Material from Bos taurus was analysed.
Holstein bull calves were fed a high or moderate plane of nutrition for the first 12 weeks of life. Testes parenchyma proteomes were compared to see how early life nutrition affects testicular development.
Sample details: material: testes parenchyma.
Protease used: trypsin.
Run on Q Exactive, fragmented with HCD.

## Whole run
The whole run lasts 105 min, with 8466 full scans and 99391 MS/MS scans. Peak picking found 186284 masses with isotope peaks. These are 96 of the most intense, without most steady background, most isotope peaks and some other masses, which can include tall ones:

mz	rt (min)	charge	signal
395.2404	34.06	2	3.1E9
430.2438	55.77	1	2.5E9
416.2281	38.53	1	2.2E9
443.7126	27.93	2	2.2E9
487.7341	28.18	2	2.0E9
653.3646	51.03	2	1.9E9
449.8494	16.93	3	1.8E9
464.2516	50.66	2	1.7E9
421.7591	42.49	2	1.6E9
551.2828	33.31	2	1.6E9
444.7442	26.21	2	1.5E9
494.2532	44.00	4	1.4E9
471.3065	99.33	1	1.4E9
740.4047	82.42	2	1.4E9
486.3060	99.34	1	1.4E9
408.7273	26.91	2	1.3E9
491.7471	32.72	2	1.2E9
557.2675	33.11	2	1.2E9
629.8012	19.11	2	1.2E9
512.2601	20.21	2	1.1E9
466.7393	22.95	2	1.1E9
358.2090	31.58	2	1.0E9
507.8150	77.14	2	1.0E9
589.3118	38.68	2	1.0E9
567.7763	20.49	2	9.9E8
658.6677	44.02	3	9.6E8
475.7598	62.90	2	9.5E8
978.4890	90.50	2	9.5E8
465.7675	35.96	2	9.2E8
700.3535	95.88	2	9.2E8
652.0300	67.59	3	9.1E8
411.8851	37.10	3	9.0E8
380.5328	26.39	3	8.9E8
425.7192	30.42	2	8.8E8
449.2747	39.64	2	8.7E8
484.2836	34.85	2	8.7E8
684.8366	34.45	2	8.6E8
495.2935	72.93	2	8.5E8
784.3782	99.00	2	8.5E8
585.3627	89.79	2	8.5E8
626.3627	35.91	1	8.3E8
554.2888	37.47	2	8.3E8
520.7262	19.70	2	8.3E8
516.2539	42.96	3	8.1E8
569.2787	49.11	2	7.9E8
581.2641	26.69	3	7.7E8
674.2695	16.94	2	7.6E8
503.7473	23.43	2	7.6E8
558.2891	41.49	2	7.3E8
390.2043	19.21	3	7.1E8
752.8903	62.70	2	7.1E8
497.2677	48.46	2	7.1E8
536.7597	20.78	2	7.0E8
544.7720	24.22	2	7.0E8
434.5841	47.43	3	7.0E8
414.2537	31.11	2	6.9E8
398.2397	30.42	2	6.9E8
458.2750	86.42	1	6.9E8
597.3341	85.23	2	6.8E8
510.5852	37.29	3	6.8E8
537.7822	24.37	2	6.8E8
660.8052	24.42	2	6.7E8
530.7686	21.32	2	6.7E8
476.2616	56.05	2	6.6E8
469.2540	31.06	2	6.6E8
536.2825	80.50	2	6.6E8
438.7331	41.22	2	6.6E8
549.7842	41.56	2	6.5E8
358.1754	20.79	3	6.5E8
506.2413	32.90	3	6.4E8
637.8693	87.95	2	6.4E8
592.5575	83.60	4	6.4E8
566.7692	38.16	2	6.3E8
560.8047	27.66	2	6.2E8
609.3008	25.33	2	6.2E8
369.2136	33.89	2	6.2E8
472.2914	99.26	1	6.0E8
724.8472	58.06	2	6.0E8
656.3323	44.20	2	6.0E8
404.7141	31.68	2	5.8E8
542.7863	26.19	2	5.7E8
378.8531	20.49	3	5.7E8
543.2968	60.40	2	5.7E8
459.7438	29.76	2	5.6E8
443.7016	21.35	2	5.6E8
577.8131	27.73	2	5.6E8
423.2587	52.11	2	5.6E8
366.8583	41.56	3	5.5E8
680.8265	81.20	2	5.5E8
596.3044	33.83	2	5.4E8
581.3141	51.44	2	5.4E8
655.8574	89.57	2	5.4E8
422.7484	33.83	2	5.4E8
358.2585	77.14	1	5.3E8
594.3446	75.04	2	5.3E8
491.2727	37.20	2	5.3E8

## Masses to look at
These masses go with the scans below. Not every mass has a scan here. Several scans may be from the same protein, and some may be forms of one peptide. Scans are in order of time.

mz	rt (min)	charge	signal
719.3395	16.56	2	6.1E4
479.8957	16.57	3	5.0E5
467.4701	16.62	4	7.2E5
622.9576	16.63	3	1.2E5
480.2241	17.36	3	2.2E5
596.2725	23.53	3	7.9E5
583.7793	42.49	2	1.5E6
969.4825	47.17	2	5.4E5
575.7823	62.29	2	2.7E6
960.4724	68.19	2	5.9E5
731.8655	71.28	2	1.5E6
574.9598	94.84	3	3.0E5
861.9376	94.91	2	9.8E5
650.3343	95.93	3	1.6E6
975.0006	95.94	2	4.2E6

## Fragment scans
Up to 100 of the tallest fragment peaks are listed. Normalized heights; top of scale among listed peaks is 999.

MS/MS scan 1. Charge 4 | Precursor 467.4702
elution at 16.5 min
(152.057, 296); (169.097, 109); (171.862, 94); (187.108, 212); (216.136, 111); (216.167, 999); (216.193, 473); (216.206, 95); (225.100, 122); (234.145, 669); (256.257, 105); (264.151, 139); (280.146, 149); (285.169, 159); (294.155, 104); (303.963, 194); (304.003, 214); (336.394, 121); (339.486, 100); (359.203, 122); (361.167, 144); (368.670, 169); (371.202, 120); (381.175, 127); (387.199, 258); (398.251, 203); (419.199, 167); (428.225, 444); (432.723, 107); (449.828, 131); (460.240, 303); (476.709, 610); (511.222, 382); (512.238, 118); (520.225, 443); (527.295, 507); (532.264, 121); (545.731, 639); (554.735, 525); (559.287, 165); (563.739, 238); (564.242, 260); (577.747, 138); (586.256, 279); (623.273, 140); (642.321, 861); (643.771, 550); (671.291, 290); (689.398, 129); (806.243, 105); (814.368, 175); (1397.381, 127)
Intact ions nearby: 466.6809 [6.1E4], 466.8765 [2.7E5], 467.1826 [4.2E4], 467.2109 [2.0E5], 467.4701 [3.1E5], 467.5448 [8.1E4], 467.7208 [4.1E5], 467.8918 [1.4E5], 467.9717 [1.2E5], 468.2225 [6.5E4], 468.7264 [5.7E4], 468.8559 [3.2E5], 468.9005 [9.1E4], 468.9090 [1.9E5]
Assignments:
  234.145 y2
  371.202 y3
  428.225 y4
  527.295 y5
  264.151 y5²⁺
  642.321 y6
  387.199 b3
  368.670 b6²⁺
  419.199 b7²⁺
  476.709 b8²⁺
  520.225 b9²⁺
  563.739 b10²⁺
  216.136 y2-H2O
  511.222 b9-H2O²⁺
  554.735 b10-H2O²⁺
  359.203 a3
  169.097 internal SV-H2O
  187.108 internal SV
  225.100 internal HS
  294.155 internal VGH
  564.242 b10²⁺ isotope
Match: RTEPHDTDSSVDVGHSK
Match probability: 0.99

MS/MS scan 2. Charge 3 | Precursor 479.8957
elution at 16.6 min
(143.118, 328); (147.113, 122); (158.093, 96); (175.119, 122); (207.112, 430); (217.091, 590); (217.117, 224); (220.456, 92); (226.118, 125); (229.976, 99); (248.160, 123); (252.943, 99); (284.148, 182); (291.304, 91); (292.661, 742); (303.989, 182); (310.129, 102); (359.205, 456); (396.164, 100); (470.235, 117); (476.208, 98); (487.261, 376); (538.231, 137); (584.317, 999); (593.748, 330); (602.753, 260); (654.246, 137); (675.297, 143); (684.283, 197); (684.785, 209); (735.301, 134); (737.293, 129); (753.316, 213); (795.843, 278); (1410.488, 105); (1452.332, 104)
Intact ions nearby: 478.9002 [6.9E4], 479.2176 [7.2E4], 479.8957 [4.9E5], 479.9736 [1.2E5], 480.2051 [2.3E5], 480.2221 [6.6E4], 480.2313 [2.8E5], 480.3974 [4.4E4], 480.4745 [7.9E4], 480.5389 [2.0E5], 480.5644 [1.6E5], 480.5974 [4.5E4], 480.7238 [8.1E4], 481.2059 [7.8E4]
Assignments:
  175.119 y1
  359.205 y3
  487.261 y4
  584.317 y5
  292.661 y5²⁺
  753.316 b7
  476.208 b9²⁺
  158.093 y1-NH3
  470.235 y4-NH3
  284.148 y5-NH3²⁺
  735.301 b7-H2O
  226.118 internal PQ
  396.164 internal NGHS
Match: VNGHSEETPQSPR
Match probability: 0.90

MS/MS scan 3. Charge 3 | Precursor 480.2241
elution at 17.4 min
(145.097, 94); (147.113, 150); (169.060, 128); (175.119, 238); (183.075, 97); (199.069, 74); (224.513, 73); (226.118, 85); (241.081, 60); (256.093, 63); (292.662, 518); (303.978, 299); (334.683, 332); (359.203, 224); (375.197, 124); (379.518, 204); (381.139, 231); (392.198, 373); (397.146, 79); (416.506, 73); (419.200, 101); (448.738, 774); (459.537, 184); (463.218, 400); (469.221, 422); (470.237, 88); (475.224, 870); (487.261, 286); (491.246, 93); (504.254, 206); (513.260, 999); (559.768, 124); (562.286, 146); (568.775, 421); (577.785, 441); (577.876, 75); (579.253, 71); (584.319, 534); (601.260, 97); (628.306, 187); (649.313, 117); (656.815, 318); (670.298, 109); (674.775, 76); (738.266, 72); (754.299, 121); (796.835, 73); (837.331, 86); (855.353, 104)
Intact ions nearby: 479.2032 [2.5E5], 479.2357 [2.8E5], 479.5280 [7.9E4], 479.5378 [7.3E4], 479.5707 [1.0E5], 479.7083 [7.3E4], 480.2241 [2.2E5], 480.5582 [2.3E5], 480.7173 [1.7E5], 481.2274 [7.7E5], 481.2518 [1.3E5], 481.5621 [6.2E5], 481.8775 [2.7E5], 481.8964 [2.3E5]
Against scan 2, this peptide measures about 0.99 Da heavier. Shared peaks include that scan's y1, y3, y4, y5 and y5²⁺. Shifted by that mass: scan 2's b7 to 754.299.
Assignments:
  175.119 y1
  359.203 y3
  487.261 y4
  584.319 y5
  292.662 y5²⁺
  670.298 y12²⁺
  754.299 b7
  855.353 b8
  470.237 y4-NH3
  463.218 y8-H2O²⁺
  837.331 b8-H2O
  397.146 internal N(deam)GHS
Match: VN(deam)GHSEETPQSPR
Match probability: 0.90

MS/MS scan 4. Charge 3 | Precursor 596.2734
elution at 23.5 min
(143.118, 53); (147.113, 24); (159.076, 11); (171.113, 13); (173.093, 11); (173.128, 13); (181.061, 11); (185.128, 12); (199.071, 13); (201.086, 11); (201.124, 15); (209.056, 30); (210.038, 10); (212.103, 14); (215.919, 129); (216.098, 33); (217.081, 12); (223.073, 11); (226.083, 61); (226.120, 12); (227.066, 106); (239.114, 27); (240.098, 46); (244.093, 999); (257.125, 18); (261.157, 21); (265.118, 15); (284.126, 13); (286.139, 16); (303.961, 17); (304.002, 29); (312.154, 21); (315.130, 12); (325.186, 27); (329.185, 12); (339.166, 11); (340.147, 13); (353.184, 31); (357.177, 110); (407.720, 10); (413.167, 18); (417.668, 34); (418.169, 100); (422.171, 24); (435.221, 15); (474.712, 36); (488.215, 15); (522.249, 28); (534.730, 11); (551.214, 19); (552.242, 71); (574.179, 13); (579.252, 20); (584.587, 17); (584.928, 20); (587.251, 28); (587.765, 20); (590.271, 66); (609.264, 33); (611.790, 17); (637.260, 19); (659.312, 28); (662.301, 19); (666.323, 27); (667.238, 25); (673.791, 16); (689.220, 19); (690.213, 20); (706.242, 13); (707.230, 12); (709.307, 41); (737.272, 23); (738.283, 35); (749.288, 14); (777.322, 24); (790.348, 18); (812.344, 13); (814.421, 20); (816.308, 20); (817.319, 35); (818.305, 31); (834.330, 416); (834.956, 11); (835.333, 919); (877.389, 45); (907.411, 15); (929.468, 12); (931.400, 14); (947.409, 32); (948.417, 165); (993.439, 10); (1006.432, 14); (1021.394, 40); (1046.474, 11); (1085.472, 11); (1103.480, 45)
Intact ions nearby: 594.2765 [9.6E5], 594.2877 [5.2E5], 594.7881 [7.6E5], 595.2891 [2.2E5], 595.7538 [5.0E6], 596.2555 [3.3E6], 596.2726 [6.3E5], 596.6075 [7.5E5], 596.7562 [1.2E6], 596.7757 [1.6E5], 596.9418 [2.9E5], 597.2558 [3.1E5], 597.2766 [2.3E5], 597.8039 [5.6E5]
Assignments:
  147.113 y1
  261.157 y2
  435.221 y4
  522.249 y5
  659.312 y6
  790.348 y7
  877.389 y8
  1006.432 y9
  1103.480 y10
  552.242 y10²⁺
  609.264 y11²⁺
  673.791 y12²⁺
  709.307 y13²⁺
  257.125 b2
  1085.472 y10-H2O
  239.114 b2-H2O
  240.098 b2-NH3
  353.184 b3-NH3
  666.323 b6-H2O
  812.344 b15-NH3²⁺
  590.271 p-H2O³⁺
Match: QQIAENPESMHSSSNK
Match probability: 0.90

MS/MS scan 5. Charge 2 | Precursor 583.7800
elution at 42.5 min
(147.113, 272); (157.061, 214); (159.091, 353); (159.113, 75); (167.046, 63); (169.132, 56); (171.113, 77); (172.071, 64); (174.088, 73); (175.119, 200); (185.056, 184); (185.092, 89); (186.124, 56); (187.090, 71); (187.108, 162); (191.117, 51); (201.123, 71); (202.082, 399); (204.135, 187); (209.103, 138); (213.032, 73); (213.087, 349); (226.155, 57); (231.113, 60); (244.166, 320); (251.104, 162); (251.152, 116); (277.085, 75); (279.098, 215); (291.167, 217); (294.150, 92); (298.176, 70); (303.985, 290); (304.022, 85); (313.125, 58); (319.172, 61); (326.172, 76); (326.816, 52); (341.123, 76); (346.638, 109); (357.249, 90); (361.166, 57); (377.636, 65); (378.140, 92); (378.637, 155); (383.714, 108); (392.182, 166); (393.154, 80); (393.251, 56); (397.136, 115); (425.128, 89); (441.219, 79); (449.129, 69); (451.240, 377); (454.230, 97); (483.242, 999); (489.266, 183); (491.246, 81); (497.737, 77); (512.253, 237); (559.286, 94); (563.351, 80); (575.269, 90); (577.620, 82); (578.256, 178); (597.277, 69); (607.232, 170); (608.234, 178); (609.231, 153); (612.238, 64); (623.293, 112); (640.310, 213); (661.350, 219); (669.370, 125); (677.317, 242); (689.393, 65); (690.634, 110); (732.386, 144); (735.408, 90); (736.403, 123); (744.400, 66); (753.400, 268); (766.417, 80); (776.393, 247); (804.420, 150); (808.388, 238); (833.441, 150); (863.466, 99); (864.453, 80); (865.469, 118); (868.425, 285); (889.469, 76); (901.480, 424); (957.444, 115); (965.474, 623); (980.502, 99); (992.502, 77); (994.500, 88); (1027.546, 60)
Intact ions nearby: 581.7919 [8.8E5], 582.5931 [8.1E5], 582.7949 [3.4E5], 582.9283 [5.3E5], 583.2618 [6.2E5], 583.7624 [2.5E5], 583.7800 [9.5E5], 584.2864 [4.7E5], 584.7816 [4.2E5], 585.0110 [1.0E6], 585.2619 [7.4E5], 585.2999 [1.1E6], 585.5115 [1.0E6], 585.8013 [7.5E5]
Assignments:
  147.113 y1
  294.150 y2
  441.219 y3
  512.253 y4
  640.310 y5
  753.400 y6
  868.425 y7
  965.474 y8
  483.242 y8²⁺
  202.082 b2
  623.293 y5-NH3
  901.480 y8-CH4SO
  451.240 y8-CH4SO²⁺
  185.056 b2-NH3
  397.136 b4-NH3
  174.088 a2
  575.269 p-NH3²⁺
  326.172 internal PDI
  454.230 internal PDIQ
Match: SNPDIQAFM(ox)K
Match probability: 0.99
Probably co-isolated: VSFTGSVPTGSK, charge 2, m/z 583.81; its peaks: b2 187.108, y3 291.167, y5 489.266, y8 732.386, y9 833.441, y10 980.502

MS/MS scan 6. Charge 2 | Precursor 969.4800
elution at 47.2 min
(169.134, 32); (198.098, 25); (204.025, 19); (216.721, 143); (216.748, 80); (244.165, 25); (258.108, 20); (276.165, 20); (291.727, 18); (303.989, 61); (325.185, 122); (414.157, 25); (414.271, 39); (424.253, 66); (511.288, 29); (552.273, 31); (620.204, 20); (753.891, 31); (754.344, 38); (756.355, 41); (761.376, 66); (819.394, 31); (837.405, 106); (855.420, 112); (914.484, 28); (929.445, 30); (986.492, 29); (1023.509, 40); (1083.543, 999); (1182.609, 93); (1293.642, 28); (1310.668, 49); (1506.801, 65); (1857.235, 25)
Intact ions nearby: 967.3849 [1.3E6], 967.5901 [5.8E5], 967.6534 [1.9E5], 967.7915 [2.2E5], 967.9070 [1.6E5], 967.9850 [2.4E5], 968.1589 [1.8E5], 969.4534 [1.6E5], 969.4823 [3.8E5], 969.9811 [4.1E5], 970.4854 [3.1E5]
Assignments:
  276.165 y2
  761.376 y7
  986.492 y10
  1083.543 y11
  1182.609 y12
  1310.668 y13
  1506.801 y15
  753.891 y15²⁺
  258.108 b3
  756.355 b8
  855.420 b9
  1293.642 y13-NH3
  414.157 b5-H2O
  837.405 b9-H2O
  325.185 internal PVQ
  424.253 internal PVQV
Match: EGASSPVQVPGPAPASTETR
Match probability: 0.90

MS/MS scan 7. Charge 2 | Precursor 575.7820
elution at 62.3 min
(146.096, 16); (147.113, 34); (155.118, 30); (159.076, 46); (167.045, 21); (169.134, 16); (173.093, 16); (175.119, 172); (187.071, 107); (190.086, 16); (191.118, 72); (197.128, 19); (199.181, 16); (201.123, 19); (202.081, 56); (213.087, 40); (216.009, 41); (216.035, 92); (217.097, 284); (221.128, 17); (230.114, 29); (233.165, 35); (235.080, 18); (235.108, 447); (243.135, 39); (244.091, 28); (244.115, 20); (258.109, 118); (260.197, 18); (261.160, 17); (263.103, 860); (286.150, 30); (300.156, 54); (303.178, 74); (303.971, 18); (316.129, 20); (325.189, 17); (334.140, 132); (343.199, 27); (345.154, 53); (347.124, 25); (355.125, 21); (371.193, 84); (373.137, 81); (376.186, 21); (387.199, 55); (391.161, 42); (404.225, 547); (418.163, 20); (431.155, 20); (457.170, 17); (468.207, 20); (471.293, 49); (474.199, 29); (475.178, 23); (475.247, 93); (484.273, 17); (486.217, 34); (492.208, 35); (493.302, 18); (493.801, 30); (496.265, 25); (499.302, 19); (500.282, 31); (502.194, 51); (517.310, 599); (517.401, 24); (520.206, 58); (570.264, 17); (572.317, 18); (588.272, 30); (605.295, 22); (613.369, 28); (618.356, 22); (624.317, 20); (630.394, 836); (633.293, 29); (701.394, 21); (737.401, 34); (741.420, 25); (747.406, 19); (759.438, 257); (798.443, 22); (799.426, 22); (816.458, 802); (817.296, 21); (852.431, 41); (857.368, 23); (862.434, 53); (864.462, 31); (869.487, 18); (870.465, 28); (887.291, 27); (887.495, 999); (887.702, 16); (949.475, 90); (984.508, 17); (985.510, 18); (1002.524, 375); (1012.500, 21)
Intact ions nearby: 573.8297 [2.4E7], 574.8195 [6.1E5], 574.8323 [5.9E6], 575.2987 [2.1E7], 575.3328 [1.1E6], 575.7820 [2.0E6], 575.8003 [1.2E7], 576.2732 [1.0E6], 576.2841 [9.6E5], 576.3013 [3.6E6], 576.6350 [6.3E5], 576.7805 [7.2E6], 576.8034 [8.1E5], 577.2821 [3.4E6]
Against scan 5, this peptide measures about 16.00 Da lighter. The peaks in common include scan 5's b2 and y1. Shifted by that mass: that scan's y4 to 496.265, y5 to 624.317, y6 to 737.401, y7 to 852.431, y8 to 949.475.
Assignments:
  147.113 y1
  496.265 y4
  624.317 y5
  737.401 y6
  852.431 y7
  949.475 y8
  475.247 y8²⁺
  202.081 b2
Match: SNPDIQAFMK
Match probability: 0.90
Probably co-isolated: FDAGELITQR, charge 2, m/z 575.30; its peaks: y1 175.119, b2 263.103, y2 303.178, b3 334.140, b4 391.161, y3 404.225, y4 517.310, b5 520.206, y5 630.394, b6 633.293, y6 759.438, y7 816.458, y8 887.495, y9 1002.524

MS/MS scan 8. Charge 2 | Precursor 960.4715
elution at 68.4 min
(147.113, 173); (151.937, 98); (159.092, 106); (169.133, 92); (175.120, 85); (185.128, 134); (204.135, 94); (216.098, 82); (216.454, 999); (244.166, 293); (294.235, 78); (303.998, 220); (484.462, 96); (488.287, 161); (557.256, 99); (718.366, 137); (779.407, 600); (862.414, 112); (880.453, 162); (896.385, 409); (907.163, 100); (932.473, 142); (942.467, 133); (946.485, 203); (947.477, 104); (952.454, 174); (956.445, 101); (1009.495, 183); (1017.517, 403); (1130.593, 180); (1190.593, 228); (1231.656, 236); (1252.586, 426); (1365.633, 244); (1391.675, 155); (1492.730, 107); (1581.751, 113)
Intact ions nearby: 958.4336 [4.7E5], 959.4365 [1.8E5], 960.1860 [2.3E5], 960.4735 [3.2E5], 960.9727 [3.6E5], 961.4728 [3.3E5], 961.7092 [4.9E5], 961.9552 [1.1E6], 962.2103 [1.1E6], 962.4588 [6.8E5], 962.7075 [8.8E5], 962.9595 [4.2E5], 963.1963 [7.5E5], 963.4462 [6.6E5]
Assignments:
  147.113 y1
  204.135 y2
  488.287 y5
  718.366 y7
  946.485 y9
  1017.517 y10
  1130.593 y11
  1231.656 y12
  1391.675 y13
  1492.730 y14
  185.128 b2
  956.445 b9-H2O
Match: LAENTC(cam)TLADLTEGQVGK
Match probability: 0.99

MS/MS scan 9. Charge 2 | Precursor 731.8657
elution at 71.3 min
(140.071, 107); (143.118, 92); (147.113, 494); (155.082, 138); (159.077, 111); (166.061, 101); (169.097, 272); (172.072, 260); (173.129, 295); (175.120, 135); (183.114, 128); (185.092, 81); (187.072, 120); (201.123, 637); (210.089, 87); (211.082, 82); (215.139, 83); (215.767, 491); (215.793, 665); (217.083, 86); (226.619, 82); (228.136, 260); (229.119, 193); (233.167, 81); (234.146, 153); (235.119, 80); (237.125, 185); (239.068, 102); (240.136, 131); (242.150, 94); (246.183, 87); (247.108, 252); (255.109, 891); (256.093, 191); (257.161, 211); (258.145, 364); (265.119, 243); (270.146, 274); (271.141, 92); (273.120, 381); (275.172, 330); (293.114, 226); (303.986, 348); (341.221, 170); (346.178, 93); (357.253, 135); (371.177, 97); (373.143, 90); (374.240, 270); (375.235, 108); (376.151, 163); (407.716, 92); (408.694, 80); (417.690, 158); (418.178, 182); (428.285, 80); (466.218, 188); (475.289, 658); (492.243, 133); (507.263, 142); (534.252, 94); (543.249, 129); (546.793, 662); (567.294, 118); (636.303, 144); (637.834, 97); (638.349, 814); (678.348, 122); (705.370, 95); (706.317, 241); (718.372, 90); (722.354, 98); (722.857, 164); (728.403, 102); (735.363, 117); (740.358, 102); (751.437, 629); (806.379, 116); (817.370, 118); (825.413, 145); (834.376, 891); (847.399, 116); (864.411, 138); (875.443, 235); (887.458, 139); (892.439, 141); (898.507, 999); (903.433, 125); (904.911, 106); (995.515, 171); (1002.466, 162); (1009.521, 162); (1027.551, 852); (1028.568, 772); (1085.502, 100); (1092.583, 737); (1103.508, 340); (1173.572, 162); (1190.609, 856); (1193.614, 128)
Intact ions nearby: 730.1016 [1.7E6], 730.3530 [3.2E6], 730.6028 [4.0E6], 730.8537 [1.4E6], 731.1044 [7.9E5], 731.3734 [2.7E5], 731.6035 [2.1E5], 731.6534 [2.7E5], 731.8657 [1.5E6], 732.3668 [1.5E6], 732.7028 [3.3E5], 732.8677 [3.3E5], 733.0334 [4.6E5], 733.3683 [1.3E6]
Assignments:
  147.113 y1
  275.172 y2
  374.240 y3
  475.289 y4
  638.349 y5
  751.437 y6
  898.507 y7
  1027.551 y8
  1190.609 y9
  172.072 b2
  273.120 b3
  257.161 y2-H2O
  258.145 y2-NH3
  1173.572 y9-NH3
  255.109 b3-H2O
  256.093 b3-NH3
  418.178 b4-H2O
  722.857 p-H2O²⁺
  492.243 internal YTVQ
Match: NGTYEFLYTVQK
Match probability: 0.99

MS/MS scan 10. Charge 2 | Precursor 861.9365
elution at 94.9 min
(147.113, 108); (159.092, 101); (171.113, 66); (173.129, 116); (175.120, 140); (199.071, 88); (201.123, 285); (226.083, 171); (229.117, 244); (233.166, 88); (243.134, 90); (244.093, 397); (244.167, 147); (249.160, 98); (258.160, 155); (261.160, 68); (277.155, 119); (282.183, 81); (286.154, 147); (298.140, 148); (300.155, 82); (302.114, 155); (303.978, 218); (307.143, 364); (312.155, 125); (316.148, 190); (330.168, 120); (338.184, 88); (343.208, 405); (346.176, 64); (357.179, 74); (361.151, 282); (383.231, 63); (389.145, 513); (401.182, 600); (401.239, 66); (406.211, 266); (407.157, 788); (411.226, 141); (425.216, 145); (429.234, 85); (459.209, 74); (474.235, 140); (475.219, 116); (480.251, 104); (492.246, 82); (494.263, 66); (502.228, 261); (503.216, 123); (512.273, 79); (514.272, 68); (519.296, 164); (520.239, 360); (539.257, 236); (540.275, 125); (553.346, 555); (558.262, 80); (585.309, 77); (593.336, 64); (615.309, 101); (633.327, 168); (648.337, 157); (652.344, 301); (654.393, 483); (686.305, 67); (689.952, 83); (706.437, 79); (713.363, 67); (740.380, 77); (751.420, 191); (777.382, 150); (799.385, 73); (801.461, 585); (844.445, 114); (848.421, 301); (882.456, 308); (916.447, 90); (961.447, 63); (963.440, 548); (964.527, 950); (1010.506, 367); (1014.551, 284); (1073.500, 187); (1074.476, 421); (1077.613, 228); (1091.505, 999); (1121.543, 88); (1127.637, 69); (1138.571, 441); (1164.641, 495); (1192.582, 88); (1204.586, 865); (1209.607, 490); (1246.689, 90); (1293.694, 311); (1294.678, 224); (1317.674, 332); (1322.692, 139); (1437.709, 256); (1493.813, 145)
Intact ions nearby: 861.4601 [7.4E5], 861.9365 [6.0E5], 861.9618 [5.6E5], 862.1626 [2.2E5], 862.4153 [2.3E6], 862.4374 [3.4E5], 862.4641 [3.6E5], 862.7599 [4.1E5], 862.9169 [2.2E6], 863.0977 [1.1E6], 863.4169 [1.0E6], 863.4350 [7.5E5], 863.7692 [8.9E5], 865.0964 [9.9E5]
Assignments:
  175.120 y1
  338.184 y2
  425.216 y3
  539.257 y4
  652.344 y5
  751.420 y6
  882.456 y7
  1010.506 y8
  1138.571 y9
  1209.607 y10
  1322.692 y11
  1437.709 y12
  286.154 b2
  401.182 b3
  514.272 b4
  585.309 b5
  713.363 b6
  1121.543 y9-NH3
  1192.582 y10-NH3
  258.160 a2
  300.155 internal DLA
  159.092 immonium W
Match: VWDLAQQMVLNSYR
Match probability: 0.99
Probably co-isolated: ENYLIQDAEEIVC(cam)K, charge 2, m/z 862.41; its peaks: y1 147.113, b2 244.093, y2 307.143, y3 406.211, b3 407.157, y4 519.296, b4 520.239, b5 633.327, y5 648.337, y6 777.382, y7 848.421, y9 1091.505, y10 1204.586, y11 1317.674

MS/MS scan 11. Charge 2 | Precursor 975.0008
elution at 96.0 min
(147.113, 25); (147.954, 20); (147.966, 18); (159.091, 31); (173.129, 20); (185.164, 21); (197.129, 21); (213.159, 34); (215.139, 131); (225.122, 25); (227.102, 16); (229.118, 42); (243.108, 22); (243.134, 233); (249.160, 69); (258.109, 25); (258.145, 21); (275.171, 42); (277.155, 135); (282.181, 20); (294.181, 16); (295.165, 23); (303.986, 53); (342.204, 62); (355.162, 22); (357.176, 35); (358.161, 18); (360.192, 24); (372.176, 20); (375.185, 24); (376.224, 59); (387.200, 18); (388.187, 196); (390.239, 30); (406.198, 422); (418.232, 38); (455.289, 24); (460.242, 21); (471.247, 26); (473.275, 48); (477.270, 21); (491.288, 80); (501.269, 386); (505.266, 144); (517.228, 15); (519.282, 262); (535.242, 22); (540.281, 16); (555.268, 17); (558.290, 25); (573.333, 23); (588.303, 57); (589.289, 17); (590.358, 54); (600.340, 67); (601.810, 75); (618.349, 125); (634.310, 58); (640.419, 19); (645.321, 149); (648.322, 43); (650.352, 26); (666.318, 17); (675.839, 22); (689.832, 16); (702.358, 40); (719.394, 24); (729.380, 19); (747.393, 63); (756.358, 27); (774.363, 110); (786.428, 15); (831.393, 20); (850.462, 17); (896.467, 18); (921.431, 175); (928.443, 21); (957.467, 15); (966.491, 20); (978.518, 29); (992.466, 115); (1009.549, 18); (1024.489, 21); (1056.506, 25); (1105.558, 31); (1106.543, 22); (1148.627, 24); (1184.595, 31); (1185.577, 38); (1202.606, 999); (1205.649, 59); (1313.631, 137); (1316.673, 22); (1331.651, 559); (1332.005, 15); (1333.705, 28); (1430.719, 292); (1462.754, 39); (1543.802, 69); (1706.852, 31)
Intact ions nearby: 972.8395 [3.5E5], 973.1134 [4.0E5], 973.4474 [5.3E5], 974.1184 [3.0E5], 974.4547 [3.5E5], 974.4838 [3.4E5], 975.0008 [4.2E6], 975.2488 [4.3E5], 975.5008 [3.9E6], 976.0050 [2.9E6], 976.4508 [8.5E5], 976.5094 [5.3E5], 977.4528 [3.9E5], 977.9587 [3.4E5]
Assignments:
  147.113 y1
  275.171 y2
  501.269 y4
  588.303 y5
  645.321 y6
  774.363 y7
  921.431 y8
  992.466 y9
  1105.558 y10
  1202.606 y11
  601.810 y11²⁺
  1331.651 y12
  1430.719 y13
  1543.802 y14
  1706.852 y15
  243.134 b2
  406.198 b3
  519.282 b4
  618.349 b5
  747.393 b6
  258.145 y2-NH3
  756.358 y7-H2O
  1184.595 y11-H2O
  1185.577 y11-NH3
  1313.631 y12-H2O
  225.122 b2-H2O
  388.187 b3-H2O
  600.340 b5-H2O
  729.380 b6-H2O
  215.139 a2
  491.288 a4
  590.358 a5
  719.394 a6
  966.491 p-NH3²⁺
  185.164 internal LV-CO
  213.159 internal LV
  227.102 internal EP
  229.118 internal VE
  249.160 internal IY-CO
  258.109 internal EQ
  277.155 internal IY
  282.181 internal PLA
  342.204 internal LVE
  355.162 internal PEQ
  376.224 internal YLV
  390.239 internal IYL
  505.266 internal YLVE
  558.290 internal PLAFE
Match: EIYLVEPLAFEGSPEQK
Match probability: 0.99

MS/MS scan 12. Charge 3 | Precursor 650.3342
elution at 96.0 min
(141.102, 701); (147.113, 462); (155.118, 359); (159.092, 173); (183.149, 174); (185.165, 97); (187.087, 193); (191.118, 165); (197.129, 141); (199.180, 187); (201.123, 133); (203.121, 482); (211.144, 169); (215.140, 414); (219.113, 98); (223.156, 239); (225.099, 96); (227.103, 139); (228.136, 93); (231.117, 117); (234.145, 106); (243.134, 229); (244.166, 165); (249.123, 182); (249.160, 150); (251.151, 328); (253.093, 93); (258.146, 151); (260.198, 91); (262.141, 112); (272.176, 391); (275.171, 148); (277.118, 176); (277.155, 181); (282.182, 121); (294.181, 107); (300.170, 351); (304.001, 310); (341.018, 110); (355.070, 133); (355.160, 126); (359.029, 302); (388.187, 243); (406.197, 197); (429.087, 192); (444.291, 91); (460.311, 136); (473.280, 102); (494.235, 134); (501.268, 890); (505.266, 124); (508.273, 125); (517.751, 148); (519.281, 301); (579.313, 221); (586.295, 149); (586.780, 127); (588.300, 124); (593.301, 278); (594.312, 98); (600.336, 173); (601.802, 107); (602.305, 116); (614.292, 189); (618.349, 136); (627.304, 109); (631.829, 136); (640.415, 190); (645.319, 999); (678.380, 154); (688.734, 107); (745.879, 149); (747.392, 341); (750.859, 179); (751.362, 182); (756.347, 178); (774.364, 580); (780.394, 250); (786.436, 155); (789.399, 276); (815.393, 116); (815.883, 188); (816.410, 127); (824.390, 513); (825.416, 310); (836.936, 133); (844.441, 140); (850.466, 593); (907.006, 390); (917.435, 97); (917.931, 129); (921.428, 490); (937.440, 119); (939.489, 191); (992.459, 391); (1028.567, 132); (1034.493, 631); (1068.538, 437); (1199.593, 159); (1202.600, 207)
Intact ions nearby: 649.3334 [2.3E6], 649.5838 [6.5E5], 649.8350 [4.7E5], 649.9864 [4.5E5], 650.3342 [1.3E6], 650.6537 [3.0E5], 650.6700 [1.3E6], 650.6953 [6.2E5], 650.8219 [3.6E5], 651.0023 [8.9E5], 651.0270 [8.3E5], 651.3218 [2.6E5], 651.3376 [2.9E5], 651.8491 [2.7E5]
Same neutral mass as scan 11, at another charge and at about the same time. The peaks in common include that scan's y4, y5, y6, y7, y8, y9, y11 and y11²⁺.
Assignments:
  147.113 y1
  275.171 y2
  501.268 y4
  588.300 y5
  645.319 y6
  774.364 y7
  921.428 y8
  992.459 y9
  1202.600 y11
  601.802 y11²⁺
  243.134 b2
  406.197 b3
  519.281 b4
  618.349 b5
  747.392 b6
  844.441 b7
  1028.567 b9
  258.146 y2-NH3
  627.304 y6-H2O
  756.347 y7-H2O
  388.187 b3-H2O
  600.336 b5-H2O
  215.140 a2
  282.182 internal PLA
  355.160 internal PEQ
  505.266 internal YLVE
  602.305 y11²⁺ isotope
Match: EIYLVEPLAFEGSPEQK
Match probability: 0.99

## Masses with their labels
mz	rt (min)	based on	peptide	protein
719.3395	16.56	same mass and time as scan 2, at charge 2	VNGHSEETPQSPR	ERBIN
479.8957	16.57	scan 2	VNGHSEETPQSPR	ERBIN
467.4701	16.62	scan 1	RTEPHDTDSSVDVGHSK	ERBIN
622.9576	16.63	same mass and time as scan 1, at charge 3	RTEPHDTDSSVDVGHSK	ERBIN
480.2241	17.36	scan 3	VN(deam)GHSEETPQSPR	ERBIN
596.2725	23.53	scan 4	QQIAENPESMHSSSNK	RAB23
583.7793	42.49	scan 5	SNPDIQAFM(ox)K	HEXA
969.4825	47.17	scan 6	EGASSPVQVPGPAPASTETR	MBD1
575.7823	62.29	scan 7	SNPDIQAFMK	HEXA
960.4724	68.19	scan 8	LAENTC(cam)TLADLTEGQVGK	POLR3D
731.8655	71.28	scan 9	NGTYEFLYTVQK	TRIM2
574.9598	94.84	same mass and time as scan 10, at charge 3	VWDLAQQMVLNSYR	WDR77
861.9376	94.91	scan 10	VWDLAQQMVLNSYR	WDR77
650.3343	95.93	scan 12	EIYLVEPLAFEGSPEQK	HEXA
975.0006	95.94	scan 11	EIYLVEPLAFEGSPEQK	HEXA

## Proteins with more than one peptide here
- Scans 1, 2 and 3: 2 peptides of Erbin (ERBIN, E1BKT3). These scans cover residues 822-851 of its 1460 residues.
- Scans 5, 7, 11 and 12: 2 peptides of Beta-hexosaminidase subunit alpha (HEXA, Q0V8R6). These scans cover residues 331-340 and 433-449 of its 529 residues.